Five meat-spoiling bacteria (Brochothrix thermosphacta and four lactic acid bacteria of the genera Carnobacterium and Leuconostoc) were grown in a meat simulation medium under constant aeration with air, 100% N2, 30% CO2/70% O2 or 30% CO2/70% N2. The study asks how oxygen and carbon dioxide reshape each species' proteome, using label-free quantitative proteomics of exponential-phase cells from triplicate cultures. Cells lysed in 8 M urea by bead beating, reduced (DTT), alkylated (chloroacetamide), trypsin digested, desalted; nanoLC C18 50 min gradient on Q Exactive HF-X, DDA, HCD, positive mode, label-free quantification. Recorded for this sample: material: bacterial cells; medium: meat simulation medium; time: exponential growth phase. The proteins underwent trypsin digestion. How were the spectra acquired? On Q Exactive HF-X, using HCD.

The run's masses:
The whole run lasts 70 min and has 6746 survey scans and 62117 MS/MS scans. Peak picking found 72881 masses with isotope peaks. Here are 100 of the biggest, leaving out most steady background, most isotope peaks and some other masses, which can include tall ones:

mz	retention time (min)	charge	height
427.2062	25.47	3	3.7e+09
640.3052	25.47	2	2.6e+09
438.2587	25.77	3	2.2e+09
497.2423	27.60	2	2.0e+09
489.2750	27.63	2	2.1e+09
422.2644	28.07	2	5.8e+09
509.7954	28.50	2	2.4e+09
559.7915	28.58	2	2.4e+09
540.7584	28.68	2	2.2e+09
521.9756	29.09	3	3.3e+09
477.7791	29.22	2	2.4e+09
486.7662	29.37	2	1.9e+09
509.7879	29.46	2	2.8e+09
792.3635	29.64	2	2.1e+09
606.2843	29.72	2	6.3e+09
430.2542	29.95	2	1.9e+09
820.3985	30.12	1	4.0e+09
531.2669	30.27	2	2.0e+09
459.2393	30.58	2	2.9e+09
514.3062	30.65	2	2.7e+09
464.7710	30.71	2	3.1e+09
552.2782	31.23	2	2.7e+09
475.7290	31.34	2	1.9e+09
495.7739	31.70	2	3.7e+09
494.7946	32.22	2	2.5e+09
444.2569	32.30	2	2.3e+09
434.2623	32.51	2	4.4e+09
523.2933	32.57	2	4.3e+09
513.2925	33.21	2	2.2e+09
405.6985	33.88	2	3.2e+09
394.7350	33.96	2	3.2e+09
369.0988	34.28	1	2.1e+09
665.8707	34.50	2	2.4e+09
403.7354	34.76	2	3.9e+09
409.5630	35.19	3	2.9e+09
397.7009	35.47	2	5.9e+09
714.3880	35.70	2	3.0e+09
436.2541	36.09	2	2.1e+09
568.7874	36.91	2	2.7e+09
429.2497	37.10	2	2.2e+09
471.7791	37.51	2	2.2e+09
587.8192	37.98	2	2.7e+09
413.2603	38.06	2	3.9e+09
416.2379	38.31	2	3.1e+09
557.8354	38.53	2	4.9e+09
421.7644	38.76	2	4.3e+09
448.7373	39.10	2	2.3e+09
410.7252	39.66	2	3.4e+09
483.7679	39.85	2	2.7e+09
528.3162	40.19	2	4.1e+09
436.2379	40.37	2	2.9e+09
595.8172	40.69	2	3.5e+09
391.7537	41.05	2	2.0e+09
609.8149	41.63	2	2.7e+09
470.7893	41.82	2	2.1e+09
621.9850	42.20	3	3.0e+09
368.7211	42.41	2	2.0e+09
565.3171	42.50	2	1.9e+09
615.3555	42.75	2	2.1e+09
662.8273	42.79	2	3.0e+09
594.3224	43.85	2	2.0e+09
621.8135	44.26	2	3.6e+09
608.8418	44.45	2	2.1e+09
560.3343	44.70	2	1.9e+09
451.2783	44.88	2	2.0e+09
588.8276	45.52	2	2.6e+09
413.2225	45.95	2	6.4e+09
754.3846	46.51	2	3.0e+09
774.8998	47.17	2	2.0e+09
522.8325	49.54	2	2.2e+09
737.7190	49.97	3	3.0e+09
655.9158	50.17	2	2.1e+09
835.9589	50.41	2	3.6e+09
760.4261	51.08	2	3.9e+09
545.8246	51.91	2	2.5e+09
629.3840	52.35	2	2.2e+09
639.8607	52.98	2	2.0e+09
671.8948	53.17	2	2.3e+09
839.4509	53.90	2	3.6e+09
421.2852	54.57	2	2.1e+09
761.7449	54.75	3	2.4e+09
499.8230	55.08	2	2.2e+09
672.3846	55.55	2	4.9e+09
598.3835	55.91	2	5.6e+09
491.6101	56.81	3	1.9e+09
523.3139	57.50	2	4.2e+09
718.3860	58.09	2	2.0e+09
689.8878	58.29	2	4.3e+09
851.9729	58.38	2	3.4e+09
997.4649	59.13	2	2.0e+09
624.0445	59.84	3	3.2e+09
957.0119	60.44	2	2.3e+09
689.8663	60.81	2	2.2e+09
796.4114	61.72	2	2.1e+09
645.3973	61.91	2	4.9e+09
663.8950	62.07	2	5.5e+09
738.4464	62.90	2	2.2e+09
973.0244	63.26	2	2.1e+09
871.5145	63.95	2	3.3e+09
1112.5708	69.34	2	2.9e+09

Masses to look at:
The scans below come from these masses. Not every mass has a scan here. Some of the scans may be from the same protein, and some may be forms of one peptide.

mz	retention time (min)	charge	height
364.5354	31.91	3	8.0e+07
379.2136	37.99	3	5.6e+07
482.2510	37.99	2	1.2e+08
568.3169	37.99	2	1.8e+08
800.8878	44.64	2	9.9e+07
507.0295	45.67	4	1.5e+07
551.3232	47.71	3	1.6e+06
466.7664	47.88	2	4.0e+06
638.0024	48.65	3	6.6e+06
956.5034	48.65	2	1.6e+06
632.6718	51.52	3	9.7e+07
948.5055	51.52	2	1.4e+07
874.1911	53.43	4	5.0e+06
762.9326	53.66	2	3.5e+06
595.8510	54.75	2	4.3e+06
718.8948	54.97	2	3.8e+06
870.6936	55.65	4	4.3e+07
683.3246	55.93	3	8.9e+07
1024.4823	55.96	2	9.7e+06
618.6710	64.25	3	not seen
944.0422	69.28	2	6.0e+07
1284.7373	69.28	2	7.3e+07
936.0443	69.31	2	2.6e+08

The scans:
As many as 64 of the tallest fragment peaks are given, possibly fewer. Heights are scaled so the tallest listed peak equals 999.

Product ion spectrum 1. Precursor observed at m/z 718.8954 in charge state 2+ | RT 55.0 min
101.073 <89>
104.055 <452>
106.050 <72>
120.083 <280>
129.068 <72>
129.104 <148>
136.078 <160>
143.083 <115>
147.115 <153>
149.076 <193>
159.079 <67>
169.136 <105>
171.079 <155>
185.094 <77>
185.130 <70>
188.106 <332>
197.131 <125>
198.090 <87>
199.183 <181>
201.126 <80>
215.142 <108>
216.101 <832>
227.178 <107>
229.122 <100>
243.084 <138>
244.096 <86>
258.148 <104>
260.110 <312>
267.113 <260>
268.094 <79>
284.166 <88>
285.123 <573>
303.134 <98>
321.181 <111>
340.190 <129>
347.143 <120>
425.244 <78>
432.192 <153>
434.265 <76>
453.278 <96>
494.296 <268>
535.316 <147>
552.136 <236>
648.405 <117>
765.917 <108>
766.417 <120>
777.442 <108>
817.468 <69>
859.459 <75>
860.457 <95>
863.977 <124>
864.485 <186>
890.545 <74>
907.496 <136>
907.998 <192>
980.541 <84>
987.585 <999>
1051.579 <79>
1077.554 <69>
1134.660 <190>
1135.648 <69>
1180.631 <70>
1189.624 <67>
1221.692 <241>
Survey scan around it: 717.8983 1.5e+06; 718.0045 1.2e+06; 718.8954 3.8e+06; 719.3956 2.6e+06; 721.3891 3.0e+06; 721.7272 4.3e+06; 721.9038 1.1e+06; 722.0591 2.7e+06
Assignments:
147.115 → y1
321.181 → y3
434.265 → y4
535.316 → y5
648.405 → y6
777.442 → y7
987.585 → y9
494.296 → y9++
1134.660 → y10
1221.692 → y11
216.101 → b2
303.134 → b3
129.104 → y1-H2O
198.090 → b2-H2O
285.123 → b3-H2O
432.192 → b4-H2O
188.106 → a2
197.131 → internal IT-H2O
201.126 → internal IS
215.142 → internal IT
340.190 → internal PLE
453.278 → internal PLEI
120.083 → Imm-F
Sequences that fit:
1. NTSFPLEITISSK 99%
Protein: DNA replication and repair protein RecF (recF, A0A2R8A4S7)

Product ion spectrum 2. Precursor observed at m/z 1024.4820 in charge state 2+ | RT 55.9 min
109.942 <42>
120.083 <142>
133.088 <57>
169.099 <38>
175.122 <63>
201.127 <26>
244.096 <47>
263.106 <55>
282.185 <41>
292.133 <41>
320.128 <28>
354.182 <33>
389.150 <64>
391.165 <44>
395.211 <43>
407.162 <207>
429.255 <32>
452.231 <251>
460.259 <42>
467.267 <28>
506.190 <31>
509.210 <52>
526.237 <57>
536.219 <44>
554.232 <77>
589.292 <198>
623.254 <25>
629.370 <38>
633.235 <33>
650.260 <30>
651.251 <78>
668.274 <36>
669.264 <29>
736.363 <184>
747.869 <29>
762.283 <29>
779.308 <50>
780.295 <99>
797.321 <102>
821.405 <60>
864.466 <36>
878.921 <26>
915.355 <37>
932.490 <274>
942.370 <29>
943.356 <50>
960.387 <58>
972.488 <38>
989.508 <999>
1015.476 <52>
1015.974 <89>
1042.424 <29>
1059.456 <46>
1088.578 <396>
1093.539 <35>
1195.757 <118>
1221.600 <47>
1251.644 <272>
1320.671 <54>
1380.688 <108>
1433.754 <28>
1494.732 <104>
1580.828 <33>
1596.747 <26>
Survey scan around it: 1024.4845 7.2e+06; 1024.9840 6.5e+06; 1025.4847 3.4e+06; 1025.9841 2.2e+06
Assignments:
175.122 → y1
395.211 → y3
452.231 → y4
589.292 → y5
736.363 → y6
932.490 → y8
989.508 → y9
1088.578 → y10
1251.644 → y11
1380.688 → y12
1494.732 → y13
747.869 → y13++
821.405 → y14++
878.921 → y15++
292.133 → b3
407.162 → b4
554.232 → b5
668.274 → b6
797.321 → b7
960.387 → b8
1059.456 → b9
1596.747 → b14
972.488 → y9-NH3
389.150 → b4-H2O
536.219 → b5-H2O
650.260 → b6-H2O
651.251 → b6-NH3
779.308 → b7-H2O
780.295 → b7-NH3
942.370 → b8-H2O
943.356 → b8-NH3
1042.424 → b9-NH3
526.237 → a5
1015.476 → p-H2O++
1015.974 → p-NH3++
244.096 → internal NE
263.106 → internal FD
320.128 → internal GFD
391.165 → internal FNE
120.083 → Imm-F
Sequences that fit:
1. SGFDFNEYVGPVFHGGYR 99%
Protein: pyridoxal kinase (thiD, A0A5F0MMD5)

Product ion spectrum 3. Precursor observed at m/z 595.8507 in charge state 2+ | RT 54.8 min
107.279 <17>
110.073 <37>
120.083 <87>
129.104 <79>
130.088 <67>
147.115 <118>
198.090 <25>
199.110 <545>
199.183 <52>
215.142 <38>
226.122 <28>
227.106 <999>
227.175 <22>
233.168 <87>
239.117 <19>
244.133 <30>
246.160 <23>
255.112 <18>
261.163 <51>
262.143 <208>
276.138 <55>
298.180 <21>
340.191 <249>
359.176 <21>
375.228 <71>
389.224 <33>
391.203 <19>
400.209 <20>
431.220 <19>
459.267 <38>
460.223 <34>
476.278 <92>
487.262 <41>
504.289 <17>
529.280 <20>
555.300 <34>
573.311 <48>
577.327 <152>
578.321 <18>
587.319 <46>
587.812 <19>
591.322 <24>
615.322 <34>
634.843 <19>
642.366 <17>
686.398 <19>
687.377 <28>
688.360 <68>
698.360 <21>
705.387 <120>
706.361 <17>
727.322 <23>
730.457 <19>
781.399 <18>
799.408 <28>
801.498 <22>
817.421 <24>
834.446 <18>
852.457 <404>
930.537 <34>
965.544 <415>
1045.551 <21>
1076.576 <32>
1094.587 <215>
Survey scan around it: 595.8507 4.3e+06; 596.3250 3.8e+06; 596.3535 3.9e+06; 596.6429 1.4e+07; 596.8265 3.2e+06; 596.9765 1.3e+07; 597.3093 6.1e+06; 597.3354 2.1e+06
Assignments:
147.115 → y1
730.457 → y8
801.498 → y9
930.537 → y10
261.163 → b2
129.104 → y1-H2O
130.088 → y1-NH3
233.168 → a2
120.083 → Imm-F
Sequences that fit:
1. LFEAGVLSGLGK 50%
Protein: pyridoxal kinase (thiD, A0A5F0MMD5), if the peptide is right

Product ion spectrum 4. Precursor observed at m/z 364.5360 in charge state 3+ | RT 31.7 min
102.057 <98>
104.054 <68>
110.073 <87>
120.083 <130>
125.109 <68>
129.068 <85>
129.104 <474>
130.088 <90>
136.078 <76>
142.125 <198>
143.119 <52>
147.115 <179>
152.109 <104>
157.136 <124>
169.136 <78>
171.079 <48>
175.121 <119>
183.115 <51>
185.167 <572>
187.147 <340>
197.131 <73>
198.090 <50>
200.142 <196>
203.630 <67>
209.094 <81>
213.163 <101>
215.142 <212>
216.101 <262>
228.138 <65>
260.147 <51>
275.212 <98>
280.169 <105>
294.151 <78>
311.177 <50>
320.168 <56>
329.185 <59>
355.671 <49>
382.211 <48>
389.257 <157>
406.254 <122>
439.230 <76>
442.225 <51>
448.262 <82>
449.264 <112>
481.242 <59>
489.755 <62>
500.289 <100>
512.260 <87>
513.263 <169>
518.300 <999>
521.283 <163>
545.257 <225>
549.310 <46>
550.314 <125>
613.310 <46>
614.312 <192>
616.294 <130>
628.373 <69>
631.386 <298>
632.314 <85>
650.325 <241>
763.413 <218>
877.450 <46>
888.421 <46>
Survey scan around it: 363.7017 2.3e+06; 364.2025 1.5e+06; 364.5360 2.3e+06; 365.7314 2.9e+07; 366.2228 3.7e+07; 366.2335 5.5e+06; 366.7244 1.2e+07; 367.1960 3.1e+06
Assignments:
147.115 → y1
275.212 → y2
406.254 → y3
203.630 → y3++
521.283 → y4
650.325 → y5
763.413 → y6
382.211 → y6++
877.450 → y7
439.230 → y7++
489.755 → y8++
215.142 → b2
329.185 → b3
129.104 → y1-H2O
130.088 → y1-NH3
632.314 → y5-H2O
481.242 → y8-NH3++
197.131 → b2-H2O
311.177 → b3-H2O
187.147 → a2
102.057 → Imm-E
104.054 → Imm-M
Sequences that fit:
1. LTNLEDMKK 99%
Protein: pyridoxal kinase (thiD, A0A5F0MMD5)

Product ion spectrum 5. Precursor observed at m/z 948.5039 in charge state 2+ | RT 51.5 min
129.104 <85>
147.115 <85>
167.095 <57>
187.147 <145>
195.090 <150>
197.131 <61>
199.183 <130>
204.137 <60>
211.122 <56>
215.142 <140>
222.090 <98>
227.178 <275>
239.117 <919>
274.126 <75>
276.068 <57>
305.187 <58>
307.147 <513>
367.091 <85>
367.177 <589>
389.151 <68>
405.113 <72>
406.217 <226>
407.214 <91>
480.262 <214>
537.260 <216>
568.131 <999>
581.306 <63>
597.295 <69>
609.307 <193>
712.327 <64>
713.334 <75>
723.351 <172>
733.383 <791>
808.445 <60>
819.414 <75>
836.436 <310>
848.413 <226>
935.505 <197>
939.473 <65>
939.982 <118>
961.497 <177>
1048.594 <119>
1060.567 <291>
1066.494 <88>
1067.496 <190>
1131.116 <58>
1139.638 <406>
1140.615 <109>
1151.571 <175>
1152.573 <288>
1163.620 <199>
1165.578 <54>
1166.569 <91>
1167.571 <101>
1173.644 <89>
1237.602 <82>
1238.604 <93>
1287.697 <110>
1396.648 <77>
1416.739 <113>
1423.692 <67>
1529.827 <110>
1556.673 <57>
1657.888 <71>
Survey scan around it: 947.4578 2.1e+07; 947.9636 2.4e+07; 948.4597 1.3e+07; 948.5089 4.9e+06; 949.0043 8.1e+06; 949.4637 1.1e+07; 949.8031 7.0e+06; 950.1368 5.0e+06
Assignments:
147.115 → y1
307.147 → y2
406.217 → y3
537.260 → y4
733.383 → y6
848.413 → y7
961.497 → y8
1060.567 → y9
1173.644 → y10
1287.697 → y11
1416.739 → y12
1529.827 → y13
1657.888 → y14
239.117 → b2
367.177 → b3
480.262 → b4
609.307 → b5
723.351 → b6
836.436 → b7
935.505 → b8
1048.594 → b9
1163.620 → b10
129.104 → y1-H2O
819.414 → b7-NH3
211.122 → a2
808.445 → a7
939.982 → p-NH3++
197.131 → internal PV
Sequences that fit:
1. THQLENIVIDPVMVC[Carbamidomethyl]K 99%
Protein: pyridoxal kinase (thiD, A0A5F0MMD5)

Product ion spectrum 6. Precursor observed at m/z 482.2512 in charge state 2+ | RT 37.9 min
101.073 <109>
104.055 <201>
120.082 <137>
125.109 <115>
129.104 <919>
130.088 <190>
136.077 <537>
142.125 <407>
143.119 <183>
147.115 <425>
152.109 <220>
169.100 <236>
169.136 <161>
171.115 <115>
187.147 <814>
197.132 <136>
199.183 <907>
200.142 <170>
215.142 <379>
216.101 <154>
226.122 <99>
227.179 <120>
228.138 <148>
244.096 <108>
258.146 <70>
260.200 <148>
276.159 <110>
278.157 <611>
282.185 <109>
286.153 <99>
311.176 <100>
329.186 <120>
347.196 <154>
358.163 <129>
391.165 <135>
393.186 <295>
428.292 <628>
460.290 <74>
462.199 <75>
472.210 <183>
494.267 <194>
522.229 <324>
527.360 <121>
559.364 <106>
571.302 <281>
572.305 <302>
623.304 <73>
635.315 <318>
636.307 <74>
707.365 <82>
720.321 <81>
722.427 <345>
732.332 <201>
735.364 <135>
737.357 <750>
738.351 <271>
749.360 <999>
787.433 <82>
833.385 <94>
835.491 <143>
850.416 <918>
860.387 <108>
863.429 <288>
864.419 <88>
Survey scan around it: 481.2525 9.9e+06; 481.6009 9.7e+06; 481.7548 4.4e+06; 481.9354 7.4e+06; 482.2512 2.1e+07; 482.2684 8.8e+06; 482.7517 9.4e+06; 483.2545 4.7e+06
Against scan 4, the neutral mass is about 128.10 Da lighter. Shared peaks include that scan's b2, b3 and y1. Shifted by that mass: scan 4's y3 to 278.157 (y2 here), y4 to 393.186 (y3 here), y5 to 522.229 (y4 here), y6 to 635.315 (y5 here), y7 to 749.360 (y6 here).
Assignments:
147.115 → y1
278.157 → y2
393.186 → y3
522.229 → y4
635.315 → y5
749.360 → y6
850.416 → y7
215.142 → b2
329.186 → b3
129.104 → y1-H2O
130.088 → y1-NH3
732.332 → y6-NH3
833.385 → y7-NH3
197.132 → b2-H2O
311.176 → b3-H2O
187.147 → a2
358.163 → internal LED
472.210 → internal NLED
104.055 → Imm-M
Sequences that fit:
1. LTNLEDMK 99%
Protein: pyridoxal kinase (thiD, A0A5F0MMD5)

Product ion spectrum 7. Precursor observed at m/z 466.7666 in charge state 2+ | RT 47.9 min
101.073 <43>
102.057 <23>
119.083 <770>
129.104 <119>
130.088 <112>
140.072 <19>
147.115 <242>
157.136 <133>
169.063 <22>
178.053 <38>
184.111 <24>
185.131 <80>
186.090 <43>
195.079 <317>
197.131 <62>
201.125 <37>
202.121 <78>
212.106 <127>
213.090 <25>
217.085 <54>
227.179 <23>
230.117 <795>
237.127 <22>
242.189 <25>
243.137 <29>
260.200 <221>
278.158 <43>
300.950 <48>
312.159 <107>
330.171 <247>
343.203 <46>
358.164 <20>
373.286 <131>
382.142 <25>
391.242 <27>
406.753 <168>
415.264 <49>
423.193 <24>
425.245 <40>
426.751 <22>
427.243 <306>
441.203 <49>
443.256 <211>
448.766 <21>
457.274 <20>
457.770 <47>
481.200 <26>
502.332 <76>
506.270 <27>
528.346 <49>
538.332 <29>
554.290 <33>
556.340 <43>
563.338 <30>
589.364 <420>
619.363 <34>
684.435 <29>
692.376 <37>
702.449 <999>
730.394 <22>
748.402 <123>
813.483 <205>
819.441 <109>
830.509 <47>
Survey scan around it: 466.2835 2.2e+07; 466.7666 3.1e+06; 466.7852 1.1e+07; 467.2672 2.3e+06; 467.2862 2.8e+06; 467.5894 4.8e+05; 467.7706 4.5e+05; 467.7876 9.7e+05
Assignments:
147.115 → y1
278.158 → y2
391.242 → y3
506.270 → y4
619.363 → y5
748.402 → y6
819.441 → y7
185.131 → b2
129.104 → y1-H2O
130.088 → y1-NH3
730.394 → y6-H2O
157.136 → a2
102.057 → Imm-E
Sequences that fit:
1. LAEIDLMK 90%
Protein: DNA replication and repair protein RecF (recF, A0A2R8A4S7)
Another precursor seems to contribute: TQLSELLK, 2+, precursor 466.28. Ions: b2 230.117, y2 260.200, b3 343.203, y3 373.286, y4 502.332, y5 589.364, y6 702.449, y7 830.509

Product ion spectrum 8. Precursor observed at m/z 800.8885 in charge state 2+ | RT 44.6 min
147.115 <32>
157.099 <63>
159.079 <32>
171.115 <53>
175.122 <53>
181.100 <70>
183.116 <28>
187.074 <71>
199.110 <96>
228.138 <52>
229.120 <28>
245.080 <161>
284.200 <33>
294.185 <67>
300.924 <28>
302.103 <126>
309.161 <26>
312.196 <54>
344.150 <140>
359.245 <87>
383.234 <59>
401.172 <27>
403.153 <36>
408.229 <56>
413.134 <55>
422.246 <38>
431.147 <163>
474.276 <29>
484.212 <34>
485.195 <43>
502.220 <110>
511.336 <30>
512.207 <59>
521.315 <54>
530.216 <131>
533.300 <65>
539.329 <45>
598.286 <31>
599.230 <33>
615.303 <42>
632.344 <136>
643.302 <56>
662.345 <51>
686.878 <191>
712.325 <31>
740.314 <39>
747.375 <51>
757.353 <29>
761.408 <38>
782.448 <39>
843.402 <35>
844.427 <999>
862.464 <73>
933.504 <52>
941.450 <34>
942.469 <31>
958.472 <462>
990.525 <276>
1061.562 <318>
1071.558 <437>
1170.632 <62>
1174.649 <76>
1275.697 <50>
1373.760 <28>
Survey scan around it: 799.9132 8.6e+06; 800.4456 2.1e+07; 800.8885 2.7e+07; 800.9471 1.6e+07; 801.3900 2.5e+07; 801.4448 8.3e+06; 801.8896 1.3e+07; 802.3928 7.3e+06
Assignments:
175.122 → y1
359.245 → y3
474.276 → y4
632.344 → y6
747.375 → y7
844.427 → y8
958.472 → y9
1071.558 → y10
1170.632 → y11
187.074 → b2
302.103 → b3
431.147 → b4
530.216 → b5
643.302 → b6
757.353 → b7
941.450 → y9-NH3
413.134 → b4-H2O
512.207 → b5-H2O
740.314 → b7-NH3
159.079 → a2
403.153 → a4
502.220 → a5
615.303 → a6
229.120 → internal EV
245.080 → internal ED
344.150 → internal DEV
Sequences that fit:
1. GEDEVLNPDSADALR 99%
Protein: pyridoxal kinase (thiD, A0A5F0MMD5)
Another precursor seems to contribute: VGAPTIAGATVEGTVEK, 2+, precursor 800.44. Ions: y1 147.115, b2 157.099, b3 228.138, y5 533.300, b6 539.329, y6 662.345, y8 862.464, y9 933.504, y10 990.525, y11 1061.562, y12 1174.649, y13 1275.697

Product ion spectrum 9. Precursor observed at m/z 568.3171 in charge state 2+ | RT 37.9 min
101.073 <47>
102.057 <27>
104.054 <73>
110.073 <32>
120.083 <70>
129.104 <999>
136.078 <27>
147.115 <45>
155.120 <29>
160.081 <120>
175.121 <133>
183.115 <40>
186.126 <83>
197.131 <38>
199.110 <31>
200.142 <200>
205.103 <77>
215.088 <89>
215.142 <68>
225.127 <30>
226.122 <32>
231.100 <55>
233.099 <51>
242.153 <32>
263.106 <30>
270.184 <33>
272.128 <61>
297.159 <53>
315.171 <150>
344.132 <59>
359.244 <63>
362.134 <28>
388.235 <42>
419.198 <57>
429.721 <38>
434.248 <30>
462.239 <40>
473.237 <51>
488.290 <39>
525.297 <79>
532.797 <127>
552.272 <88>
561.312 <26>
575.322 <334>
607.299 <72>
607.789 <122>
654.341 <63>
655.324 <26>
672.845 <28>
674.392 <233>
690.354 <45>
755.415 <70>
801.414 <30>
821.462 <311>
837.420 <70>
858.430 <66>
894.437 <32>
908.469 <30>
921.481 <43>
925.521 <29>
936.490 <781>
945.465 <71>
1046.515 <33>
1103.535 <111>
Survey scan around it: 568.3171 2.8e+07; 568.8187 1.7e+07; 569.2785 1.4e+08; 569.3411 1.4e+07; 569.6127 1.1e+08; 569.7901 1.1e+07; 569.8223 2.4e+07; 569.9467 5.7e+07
Assignments:
175.121 → y1
359.244 → y3
488.290 → y4
575.322 → y5
674.392 → y6
821.462 → y7
936.490 → y8
532.797 → y9++
200.142 → b2
315.171 → b3
462.239 → b4
561.312 → b5
183.115 → b2-NH3
297.159 → b3-H2O
434.248 → a4
263.106 → internal DF
102.057 → Imm-E
120.083 → Imm-F
Sequences that fit:
1. AKDFVSEAIR 99%
Protein: pyridoxal kinase (thiD, A0A5F0MMD5)
Another precursor seems to contribute: MTELQGTSGFEHNVR, 3+, precursor 569.28. Ions: b2 233.099, y3 388.235, y4 525.297, y5 654.341, y6 801.414, y7 858.430, y8 945.465, y9 1046.515, y10 1103.535

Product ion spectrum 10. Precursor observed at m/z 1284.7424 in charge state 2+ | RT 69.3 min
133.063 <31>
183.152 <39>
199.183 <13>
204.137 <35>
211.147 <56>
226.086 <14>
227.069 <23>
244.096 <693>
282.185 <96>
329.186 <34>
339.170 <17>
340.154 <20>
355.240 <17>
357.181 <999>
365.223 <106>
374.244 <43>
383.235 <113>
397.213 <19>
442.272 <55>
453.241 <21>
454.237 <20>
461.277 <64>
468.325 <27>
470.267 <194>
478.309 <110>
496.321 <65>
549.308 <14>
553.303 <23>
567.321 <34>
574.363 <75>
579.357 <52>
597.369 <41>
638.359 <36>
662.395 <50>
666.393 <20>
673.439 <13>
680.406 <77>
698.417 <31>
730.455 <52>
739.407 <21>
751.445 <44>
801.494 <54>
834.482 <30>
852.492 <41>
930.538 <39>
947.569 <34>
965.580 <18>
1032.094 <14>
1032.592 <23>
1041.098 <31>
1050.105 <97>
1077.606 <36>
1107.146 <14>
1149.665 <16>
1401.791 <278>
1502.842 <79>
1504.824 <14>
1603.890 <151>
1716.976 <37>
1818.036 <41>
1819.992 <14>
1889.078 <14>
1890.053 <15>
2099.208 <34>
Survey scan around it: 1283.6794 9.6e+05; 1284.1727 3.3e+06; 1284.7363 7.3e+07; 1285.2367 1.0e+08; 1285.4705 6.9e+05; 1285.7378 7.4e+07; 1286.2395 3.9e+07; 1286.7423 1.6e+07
Assignments:
204.137 → y2
374.244 → y4
461.277 → y5
574.363 → y6
673.439 → y7
730.455 → y8
801.494 → y9
930.538 → y10
1077.606 → y11
1401.791 → y14
1502.842 → y15
1603.890 → y16
1716.976 → y17
1818.036 → y18
1889.078 → y19
2099.208 → y21
1050.105 → y21++
244.096 → b2
357.181 → b3
470.267 → b4
567.321 → b5
680.406 → b6
751.445 → b7
852.492 → b8
965.580 → b9
1041.098 → y21-H2O++
226.086 → b2-H2O
227.069 → b2-NH3
339.170 → b3-H2O
340.154 → b3-NH3
453.241 → b4-NH3
549.308 → b5-H2O
662.395 → b6-H2O
834.482 → b8-H2O
947.569 → b9-H2O
1149.665 → b11-H2O
329.186 → a3
442.272 → a4
183.152 → internal IP-CO
211.147 → internal IP
282.185 → internal PLA
355.240 → internal QLI
383.235 → internal PLAT
496.321 → internal PLATI
597.369 → internal PLATIT
Sequences that fit:
1. DQLIPLATITTPNLFEAGVLSGLGK 99%
Protein: pyridoxal kinase (thiD, A0A5F0MMD5)

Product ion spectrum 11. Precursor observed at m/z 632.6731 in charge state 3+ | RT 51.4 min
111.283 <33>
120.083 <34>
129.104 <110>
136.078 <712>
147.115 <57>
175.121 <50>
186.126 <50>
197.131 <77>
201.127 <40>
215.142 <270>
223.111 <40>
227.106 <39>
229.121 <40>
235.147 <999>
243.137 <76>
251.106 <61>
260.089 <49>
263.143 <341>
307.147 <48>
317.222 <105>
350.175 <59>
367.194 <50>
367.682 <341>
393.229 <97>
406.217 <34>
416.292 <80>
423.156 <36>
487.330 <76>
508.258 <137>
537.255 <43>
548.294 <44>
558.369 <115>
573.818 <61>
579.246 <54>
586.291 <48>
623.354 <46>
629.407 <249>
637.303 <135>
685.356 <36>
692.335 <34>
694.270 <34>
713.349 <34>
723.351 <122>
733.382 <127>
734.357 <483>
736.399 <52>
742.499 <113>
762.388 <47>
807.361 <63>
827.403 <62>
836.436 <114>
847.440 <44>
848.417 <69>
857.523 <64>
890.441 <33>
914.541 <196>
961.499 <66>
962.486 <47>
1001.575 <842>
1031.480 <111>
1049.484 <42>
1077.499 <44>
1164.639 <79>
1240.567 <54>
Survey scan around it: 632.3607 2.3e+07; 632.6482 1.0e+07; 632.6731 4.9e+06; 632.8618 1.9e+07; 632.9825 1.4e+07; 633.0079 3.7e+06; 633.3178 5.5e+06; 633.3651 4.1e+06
Same neutral mass as scan 5, at another charge and at about the same time. The peaks in common include that scan's b7, y1, y2, y3, y4, y6, y7 and y8.
Assignments:
147.115 → y1
307.147 → y2
406.217 → y3
537.255 → y4
733.382 → y6
367.194 → y6++
848.417 → y7
961.499 → y8
723.351 → b6
836.436 → b7
129.104 → y1-H2O
Sequences that fit:
1. THQLENIVIDPVMVC[Carbamidomethyl]K 90%
Protein: pyridoxal kinase (thiD, A0A5F0MMD5)
Another precursor seems to contribute: VYSGDIAAAVGLK, 2+, precursor 632.36. Ions: b2 263.143, y3 317.222, b3 350.175, y4 416.292, y5 487.330, y6 558.369, y7 629.407, y9 857.523, y10 914.541, y11 1001.575, y12 1164.639

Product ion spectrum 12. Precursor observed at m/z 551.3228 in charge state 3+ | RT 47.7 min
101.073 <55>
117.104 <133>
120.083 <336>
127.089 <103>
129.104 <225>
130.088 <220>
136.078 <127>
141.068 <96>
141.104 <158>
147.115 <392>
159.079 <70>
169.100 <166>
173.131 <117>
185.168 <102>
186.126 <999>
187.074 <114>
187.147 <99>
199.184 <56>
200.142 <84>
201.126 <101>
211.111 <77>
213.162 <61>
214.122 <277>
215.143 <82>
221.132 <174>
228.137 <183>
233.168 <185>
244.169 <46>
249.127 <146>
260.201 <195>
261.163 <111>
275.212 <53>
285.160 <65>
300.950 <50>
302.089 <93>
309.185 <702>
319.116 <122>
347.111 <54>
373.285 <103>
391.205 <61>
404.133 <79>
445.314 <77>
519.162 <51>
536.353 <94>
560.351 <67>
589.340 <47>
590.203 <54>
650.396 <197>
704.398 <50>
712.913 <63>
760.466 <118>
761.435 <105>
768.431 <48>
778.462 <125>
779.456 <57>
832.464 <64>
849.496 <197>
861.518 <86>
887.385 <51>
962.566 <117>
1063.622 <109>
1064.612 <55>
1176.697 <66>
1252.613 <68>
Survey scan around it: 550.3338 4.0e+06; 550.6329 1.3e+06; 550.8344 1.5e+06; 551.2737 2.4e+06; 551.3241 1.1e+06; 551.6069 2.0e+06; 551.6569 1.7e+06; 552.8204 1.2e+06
Assignments:
147.115 → y1
275.212 → y2
445.314 → y4
560.351 → y5
760.466 → y7
861.518 → y8
962.566 → y9
1063.622 → y10
1176.697 → y11
712.913 → y13++
228.137 → b2
589.340 → b5
129.104 → y1-H2O
130.088 → y1-NH3
704.398 → y13-NH3++
768.431 → y14-NH3++
211.111 → b2-NH3
200.142 → a2
101.073 → Imm-Q
120.083 → Imm-F
Sequences that fit:
1. VQTFLTTTSLDGIKK 99%
Protein: DNA replication and repair protein RecF (recF, A0A2R8A4S7)

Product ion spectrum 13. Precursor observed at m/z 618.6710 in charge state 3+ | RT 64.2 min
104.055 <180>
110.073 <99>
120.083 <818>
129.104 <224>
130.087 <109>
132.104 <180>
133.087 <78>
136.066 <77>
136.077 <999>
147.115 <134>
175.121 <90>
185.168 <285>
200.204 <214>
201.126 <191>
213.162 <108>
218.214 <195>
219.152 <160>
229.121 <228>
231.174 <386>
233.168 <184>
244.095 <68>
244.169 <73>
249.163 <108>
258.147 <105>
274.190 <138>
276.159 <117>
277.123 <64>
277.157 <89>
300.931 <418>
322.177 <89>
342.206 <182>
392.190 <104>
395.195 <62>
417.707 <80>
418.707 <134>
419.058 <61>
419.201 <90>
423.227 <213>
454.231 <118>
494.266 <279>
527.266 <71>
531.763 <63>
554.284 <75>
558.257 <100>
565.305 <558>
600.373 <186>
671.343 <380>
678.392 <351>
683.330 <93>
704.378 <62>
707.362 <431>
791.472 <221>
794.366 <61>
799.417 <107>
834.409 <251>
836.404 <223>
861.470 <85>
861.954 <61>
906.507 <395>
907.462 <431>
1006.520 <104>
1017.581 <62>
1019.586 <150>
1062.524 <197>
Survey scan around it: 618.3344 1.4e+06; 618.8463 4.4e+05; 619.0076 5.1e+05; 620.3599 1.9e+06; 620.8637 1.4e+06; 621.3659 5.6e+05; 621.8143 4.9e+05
Assignments:
147.115 → y1
276.159 → y2
423.227 → y3
494.266 → y4
565.305 → y5
678.392 → y6
791.472 → y7
906.507 → y8
1019.586 → y9
558.257 → b5
671.343 → b6
834.409 → b7
417.707 → b7++
1062.524 → b9
531.763 → b9++
129.104 → y1-H2O
130.087 → y1-NH3
258.147 → y2-H2O
201.126 → internal LD-CO
229.121 → internal LD
244.095 → internal DQ
249.163 → internal LY-CO
277.123 → internal FE
277.157 → internal LY
342.206 → internal LDL
419.201 → internal AAFE
120.083 → Imm-F
136.077 → Imm-Y
Sequences that fit:
1. ADKDQLYLDLLAAFEK with an M+1 precursor 99%
Protein: DNA replication and repair protein RecF (recF, A0A2R8A4S7)

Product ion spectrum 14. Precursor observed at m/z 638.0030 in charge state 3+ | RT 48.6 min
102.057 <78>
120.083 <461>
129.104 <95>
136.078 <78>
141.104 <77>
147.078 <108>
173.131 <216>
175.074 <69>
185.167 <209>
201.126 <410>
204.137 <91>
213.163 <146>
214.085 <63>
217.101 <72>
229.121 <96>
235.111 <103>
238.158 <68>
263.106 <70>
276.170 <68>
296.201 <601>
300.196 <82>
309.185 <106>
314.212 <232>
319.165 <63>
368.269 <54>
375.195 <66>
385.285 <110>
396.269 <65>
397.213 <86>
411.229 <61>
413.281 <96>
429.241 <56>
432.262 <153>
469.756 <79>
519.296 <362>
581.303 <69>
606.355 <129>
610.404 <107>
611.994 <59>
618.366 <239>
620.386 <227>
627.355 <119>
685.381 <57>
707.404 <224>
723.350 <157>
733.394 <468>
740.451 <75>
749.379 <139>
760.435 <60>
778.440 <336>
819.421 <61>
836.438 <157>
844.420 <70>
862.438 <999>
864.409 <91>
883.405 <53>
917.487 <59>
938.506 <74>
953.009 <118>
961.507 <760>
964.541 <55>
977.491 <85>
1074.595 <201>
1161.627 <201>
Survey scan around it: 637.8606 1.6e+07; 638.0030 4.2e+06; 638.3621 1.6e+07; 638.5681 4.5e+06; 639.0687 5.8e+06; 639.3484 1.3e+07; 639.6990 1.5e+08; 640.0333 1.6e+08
Against scan 11, this peptide measures about 15.99 Da heavier. The peaks in common include that scan's b6 and b7. Moved by the same mass, divided by the ion's charge: scan 11's y6 to 749.379, y6++ to 375.195, y7 to 864.409, y8 to 977.491.
Assignments:
749.379 → y6
375.195 → y6++
864.409 → y7
977.491 → y8
723.350 → b6
836.438 → b7
129.104 → y1-H2O
685.381 → y6-CH4SO
819.421 → b7-NH3
917.487 → b8-H2O
102.057 → Imm-E
Sequences that fit:
1. THQLENIVIDPVM[Oxidation]VC[Carbamidomethyl]K 90%
Protein: pyridoxal kinase (thiD, A0A5F0MMD5)
Another precursor seems to contribute: ISIVEDVSGVTR, 2+, precursor 637.86. Ions: b2 201.126, y2 276.170, b3 314.212, b4 413.281, y4 432.262, y5 519.296, y6 618.366, y7 733.394, y8 862.438, y9 961.507, y10 1074.595, y11 1161.627

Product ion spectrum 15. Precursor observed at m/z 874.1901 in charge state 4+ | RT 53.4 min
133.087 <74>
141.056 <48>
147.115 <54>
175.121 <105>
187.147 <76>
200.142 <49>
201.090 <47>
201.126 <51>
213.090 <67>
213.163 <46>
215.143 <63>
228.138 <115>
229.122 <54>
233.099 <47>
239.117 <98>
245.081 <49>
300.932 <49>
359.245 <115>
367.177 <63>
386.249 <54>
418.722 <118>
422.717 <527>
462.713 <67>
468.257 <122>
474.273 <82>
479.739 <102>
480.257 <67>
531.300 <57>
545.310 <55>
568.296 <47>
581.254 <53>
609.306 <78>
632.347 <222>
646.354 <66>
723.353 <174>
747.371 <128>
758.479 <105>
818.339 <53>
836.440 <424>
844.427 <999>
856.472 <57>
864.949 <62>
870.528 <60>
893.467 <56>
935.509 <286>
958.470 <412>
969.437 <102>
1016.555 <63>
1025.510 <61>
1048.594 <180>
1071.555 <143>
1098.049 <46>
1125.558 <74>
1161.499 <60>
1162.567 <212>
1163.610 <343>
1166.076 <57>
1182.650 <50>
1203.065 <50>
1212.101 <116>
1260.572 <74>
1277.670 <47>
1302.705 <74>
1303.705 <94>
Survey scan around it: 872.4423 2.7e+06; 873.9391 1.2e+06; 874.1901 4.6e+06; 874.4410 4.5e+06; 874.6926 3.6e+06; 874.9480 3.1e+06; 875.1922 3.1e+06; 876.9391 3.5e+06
Relative to scan 14, the neutral mass is about 1581.74 Da heavier. Recurring here: that scan's b6 and b7. Moved by the same mass, divided by the ion's charge: scan 14's y6++ to 1166.076 (y21++ here).
Assignments:
175.121 → y1
359.245 → y3
474.273 → y4
545.310 → y5
632.347 → y6
747.371 → y7
844.427 → y8
422.717 → y8++
958.470 → y9
479.739 → y9++
1071.555 → y10
1166.076 → y21++
239.117 → b2
367.177 → b3
480.257 → b4
609.306 → b5
723.353 → b6
836.440 → b7
418.722 → b7++
935.509 → b8
468.257 → b8++
1048.594 → b9
1163.610 → b10
1098.049 → b19++
1162.567 → b20++
1212.101 → b21++
200.142 → internal NI-CO
201.126 → internal ID-CO
213.090 → internal DP
213.163 → internal IV
228.138 → internal NI
229.122 → internal ID
245.081 → internal ED
Sequences that fit:
1. THQLENIVIDPVM[Oxidation]VC[Carbamidomethyl]KGEDEVLNPDSADALR 99%
Protein: pyridoxal kinase (thiD, A0A5F0MMD5)

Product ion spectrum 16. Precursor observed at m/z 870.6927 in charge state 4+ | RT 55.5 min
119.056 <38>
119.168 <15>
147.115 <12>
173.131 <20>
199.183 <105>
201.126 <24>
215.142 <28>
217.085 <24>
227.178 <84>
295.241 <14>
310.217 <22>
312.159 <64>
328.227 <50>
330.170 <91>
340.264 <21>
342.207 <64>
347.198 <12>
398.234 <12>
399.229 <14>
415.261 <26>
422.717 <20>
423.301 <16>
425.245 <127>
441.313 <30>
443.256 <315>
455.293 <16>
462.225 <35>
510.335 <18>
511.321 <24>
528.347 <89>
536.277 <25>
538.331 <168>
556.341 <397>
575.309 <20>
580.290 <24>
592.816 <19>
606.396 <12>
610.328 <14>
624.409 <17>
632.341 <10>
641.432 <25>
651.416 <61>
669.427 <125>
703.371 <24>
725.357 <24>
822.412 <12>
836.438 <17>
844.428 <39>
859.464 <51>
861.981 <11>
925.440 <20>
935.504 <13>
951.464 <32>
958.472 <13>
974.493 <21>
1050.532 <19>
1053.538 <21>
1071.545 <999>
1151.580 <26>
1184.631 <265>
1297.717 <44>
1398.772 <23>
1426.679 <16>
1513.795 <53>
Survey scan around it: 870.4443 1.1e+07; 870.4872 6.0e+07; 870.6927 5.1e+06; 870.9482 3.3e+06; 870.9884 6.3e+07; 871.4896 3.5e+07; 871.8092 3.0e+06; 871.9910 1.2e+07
Assignments:
632.341 → y6
844.428 → y8
422.717 → y8++
958.472 → y9
1071.545 → y10
536.277 → y10++
836.438 → b7
935.504 → b8
1053.538 → y10-H2O
312.159 → internal DPV
342.207 → internal EVL
425.245 → internal VIDP
Sequences that fit:
1. THQLENIVIDPVMVC[Carbamidomethyl]KGEDEVLNPDSADALR with an M+2 precursor 60%
Protein: pyridoxal kinase (thiD, A0A5F0MMD5), if the peptide is right

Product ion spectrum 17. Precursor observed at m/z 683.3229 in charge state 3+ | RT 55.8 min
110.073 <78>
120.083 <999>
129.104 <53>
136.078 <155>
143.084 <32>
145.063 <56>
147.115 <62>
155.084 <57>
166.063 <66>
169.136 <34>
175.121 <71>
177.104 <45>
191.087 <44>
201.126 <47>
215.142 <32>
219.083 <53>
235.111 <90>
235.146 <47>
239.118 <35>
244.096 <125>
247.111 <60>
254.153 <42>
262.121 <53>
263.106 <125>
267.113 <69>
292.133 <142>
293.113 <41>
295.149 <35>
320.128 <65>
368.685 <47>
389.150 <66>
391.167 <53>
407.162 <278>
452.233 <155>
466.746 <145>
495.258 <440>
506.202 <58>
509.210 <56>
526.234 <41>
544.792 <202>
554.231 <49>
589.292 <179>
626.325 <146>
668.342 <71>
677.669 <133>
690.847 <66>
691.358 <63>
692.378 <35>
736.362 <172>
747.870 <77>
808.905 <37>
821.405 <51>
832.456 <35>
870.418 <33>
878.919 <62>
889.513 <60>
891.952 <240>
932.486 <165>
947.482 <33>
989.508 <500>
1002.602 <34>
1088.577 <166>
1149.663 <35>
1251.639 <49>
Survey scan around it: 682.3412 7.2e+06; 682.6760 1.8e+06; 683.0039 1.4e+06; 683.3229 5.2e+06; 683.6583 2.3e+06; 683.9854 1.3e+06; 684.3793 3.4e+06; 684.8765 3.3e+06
The same neutral mass as scan 2, at another charge and at about the same time. The peaks in common include scan 2's y6, y8, y9, y10, y11, y13++, y14++ and y15++.
Assignments:
175.121 → y1
452.233 → y4
589.292 → y5
295.149 → y5++
736.362 → y6
368.685 → y6++
932.486 → y8
466.746 → y8++
989.508 → y9
495.258 → y9++
1088.577 → y10
544.792 → y10++
1251.639 → y11
626.325 → y11++
690.847 → y12++
747.870 → y13++
821.405 → y14++
878.919 → y15++
145.063 → b2
292.133 → b3
407.162 → b4
554.231 → b5
389.150 → b4-H2O
526.234 → a5
155.084 → internal GP
235.111 → internal FD-CO
244.096 → internal NE
254.153 → internal VGP
262.121 → internal FN
263.106 → internal FD
320.128 → internal GFD
391.167 → internal FNE
110.073 → Imm-H
120.083 → Imm-F
136.078 → Imm-Y
Sequences that fit:
1. SGFDFNEYVGPVFHGGYR 99%
Protein: pyridoxal kinase (thiD, A0A5F0MMD5)

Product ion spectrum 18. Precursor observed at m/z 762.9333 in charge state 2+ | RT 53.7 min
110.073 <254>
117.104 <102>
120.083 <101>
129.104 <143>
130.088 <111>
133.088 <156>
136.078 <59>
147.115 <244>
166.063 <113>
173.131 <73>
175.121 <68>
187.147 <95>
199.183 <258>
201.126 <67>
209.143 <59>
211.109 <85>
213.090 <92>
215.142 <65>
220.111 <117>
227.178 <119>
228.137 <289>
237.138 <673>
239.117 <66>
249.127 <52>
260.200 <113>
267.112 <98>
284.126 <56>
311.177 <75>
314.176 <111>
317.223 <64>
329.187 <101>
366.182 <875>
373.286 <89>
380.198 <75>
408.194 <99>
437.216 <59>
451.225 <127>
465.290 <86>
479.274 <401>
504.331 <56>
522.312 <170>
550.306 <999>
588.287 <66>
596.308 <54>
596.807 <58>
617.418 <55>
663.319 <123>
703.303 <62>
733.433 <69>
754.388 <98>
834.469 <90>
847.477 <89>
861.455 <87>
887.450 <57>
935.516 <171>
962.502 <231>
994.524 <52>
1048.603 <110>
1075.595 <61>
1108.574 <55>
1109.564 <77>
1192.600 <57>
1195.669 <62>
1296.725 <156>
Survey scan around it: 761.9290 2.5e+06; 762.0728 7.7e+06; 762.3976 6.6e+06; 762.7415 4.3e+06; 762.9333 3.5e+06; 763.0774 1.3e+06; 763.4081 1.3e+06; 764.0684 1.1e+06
Assignments:
147.115 → y1
260.200 → y2
317.223 → y3
834.469 → y8
935.516 → y9
1048.603 → y10
1195.669 → y11
1296.725 → y12
228.137 → b2
329.187 → b3
129.104 → y1-H2O
130.088 → y1-NH3
211.109 → b2-NH3
311.177 → b3-H2O
962.502 → b9-NH3
120.083 → Imm-F
Sequences that fit:
1. VQTFLTTTSLDGIK with an M+1 precursor 99%
Protein: DNA replication and repair protein RecF (recF, A0A2R8A4S7)

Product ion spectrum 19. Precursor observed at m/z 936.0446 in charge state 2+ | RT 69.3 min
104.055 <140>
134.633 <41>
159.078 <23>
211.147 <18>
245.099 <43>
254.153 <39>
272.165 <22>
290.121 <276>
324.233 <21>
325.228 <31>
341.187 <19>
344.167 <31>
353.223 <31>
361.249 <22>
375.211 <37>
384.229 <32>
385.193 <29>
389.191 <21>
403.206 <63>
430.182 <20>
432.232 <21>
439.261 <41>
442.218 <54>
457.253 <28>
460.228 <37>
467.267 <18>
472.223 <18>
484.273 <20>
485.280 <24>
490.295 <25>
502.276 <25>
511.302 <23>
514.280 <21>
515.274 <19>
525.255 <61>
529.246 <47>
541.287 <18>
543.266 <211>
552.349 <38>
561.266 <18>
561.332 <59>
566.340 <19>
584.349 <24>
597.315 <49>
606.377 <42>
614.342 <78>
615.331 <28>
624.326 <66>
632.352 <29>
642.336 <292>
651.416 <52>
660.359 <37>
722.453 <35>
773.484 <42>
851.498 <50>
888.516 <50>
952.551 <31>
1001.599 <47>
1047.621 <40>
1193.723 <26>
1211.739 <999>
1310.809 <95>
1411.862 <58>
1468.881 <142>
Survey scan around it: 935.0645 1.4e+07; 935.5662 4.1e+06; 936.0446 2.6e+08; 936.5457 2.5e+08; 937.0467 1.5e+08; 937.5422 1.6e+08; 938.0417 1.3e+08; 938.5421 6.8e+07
Assignments:
361.249 → y3
490.295 → y4
561.332 → y5
773.484 → y7
888.516 → y8
1001.599 → y9
1211.739 → y11
606.377 → y11++
1310.809 → y12
1411.862 → y13
1468.881 → y14
159.078 → b2
290.121 → b3
403.206 → b4
460.228 → b5
1193.723 → y11-H2O
385.193 → b4-H2O
442.218 → b5-H2O
543.266 → b6-H2O
642.336 → b7-H2O
375.211 → a4
432.232 → a5
211.147 → internal PI
254.153 → internal LGT-H2O
272.165 → internal LGT
324.233 → internal PII
439.261 → internal PIID
552.349 → internal PIIDL
651.416 → internal PIIDLV
104.055 → Imm-M
Sequences that fit:
1. TGMLGTVPIIDLVAETIK 99%
Protein: pyridoxal kinase (thiD, A0A5F0MMD5)

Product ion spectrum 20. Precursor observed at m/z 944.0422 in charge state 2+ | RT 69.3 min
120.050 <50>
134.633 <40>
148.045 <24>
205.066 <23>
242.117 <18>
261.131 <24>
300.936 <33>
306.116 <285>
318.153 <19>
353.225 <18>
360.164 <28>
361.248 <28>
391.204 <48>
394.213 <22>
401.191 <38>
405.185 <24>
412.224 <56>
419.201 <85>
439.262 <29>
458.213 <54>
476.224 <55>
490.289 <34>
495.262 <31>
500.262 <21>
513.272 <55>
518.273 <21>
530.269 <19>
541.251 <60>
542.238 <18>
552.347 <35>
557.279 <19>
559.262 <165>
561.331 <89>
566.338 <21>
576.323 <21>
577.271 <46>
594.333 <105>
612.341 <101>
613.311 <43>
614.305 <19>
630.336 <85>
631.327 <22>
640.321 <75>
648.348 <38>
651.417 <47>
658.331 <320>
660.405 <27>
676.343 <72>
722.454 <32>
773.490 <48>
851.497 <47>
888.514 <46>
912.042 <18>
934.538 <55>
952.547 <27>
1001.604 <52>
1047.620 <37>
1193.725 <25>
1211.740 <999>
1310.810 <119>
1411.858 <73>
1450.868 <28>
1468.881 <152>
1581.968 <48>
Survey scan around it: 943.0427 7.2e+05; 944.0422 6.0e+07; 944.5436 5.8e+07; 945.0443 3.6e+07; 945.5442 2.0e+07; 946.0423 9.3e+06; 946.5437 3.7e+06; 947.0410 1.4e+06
Against scan 19, this peptide measures about 16.00 Da heavier. Recurring here: that scan's y5, y7, y8, y9, y11, y12, y13 and y14. Shifted by that mass: scan 19's b3 to 306.116, b4 to 419.201, b5 to 476.224.
Assignments:
361.248 → y3
490.289 → y4
561.331 → y5
660.405 → y6
773.490 → y7
888.514 → y8
1001.604 → y9
1211.740 → y11
1310.810 → y12
1411.858 → y13
1468.881 → y14
1581.968 → y15
306.116 → b3
419.201 → b4
476.224 → b5
577.271 → b6
676.343 → b7
1193.725 → y11-H2O
1450.868 → y14-H2O
242.117 → b3-CH4SO
401.191 → b4-H2O
412.224 → b5-CH4SO
458.213 → b5-H2O
513.272 → b6-CH4SO
559.262 → b6-H2O
612.341 → b7-CH4SO
658.331 → b7-H2O
391.204 → a4
648.348 → a7
912.042 → p-CH4SO++
205.066 → internal GM[Oxidation]
261.131 → internal M[Oxidation]L
318.153 → internal GM[Oxidation]L
439.262 → internal PIID
552.347 → internal PIIDL
651.417 → internal PIIDLV
Sequences that fit:
1. TGM[Oxidation]LGTVPIIDLVAETIK 99%
Protein: pyridoxal kinase (thiD, A0A5F0MMD5)

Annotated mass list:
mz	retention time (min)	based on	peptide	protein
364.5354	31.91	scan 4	LTNLEDMKK	thiD
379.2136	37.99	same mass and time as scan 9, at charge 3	AKDFVSEAIR	thiD
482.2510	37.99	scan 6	LTNLEDMK	thiD
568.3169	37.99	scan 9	AKDFVSEAIR	thiD
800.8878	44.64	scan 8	GEDEVLNPDSADALR	thiD
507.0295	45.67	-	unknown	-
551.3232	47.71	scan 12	VQTFLTTTSLDGIKK	recF
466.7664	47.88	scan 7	LAEIDLMK	recF
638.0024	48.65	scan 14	THQLENIVIDPVM[Oxidation]VC[Carbamidomethyl]K	thiD
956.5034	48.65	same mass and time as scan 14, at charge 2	THQLENIVIDPVM[Oxidation]VC[Carbamidomethyl]K	thiD
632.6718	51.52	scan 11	THQLENIVIDPVMVC[Carbamidomethyl]K	thiD
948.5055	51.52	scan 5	THQLENIVIDPVMVC[Carbamidomethyl]K	thiD
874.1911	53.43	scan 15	THQLENIVIDPVM[Oxidation]VC[Carbamidomethyl]KGEDEVLNPDSADALR	thiD
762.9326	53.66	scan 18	VQTFLTTTSLDGIK with an M+1 precursor	recF
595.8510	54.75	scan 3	LFEAGVLSGLGK (only a guess)	thiD, if the peptide is right
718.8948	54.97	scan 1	NTSFPLEITISSK	recF
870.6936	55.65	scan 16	THQLENIVIDPVMVC[Carbamidomethyl]KGEDEVLNPDSADALR with an M+2 precursor (uncertain)	thiD, if the peptide is right
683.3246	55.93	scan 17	SGFDFNEYVGPVFHGGYR	thiD
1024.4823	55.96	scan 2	SGFDFNEYVGPVFHGGYR	thiD
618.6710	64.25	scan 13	ADKDQLYLDLLAAFEK with an M+1 precursor	recF
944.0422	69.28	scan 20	TGM[Oxidation]LGTVPIIDLVAETIK	thiD
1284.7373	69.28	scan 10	DQLIPLATITTPNLFEAGVLSGLGK	thiD
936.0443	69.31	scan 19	TGMLGTVPIIDLVAETIK	thiD

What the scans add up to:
- Scans 1, 7, 12, 13 and 18: 5 peptides of DNA replication and repair protein RecF (recF, A0A2R8A4S7). These scans cover residues 78-90, 235-250, 297-304 and 338-352 of its 373 residues.
- Scans 2, 4, 5, 6, 8, 9, 10, 11, 14, 15, 17, 19 and 20: 9 peptides of pyridoxal kinase (thiD, A0A5F0MMD5). These scans cover residues 81-163 and 240-267 of its 274 residues. Scans 3 and 16 may belong here too.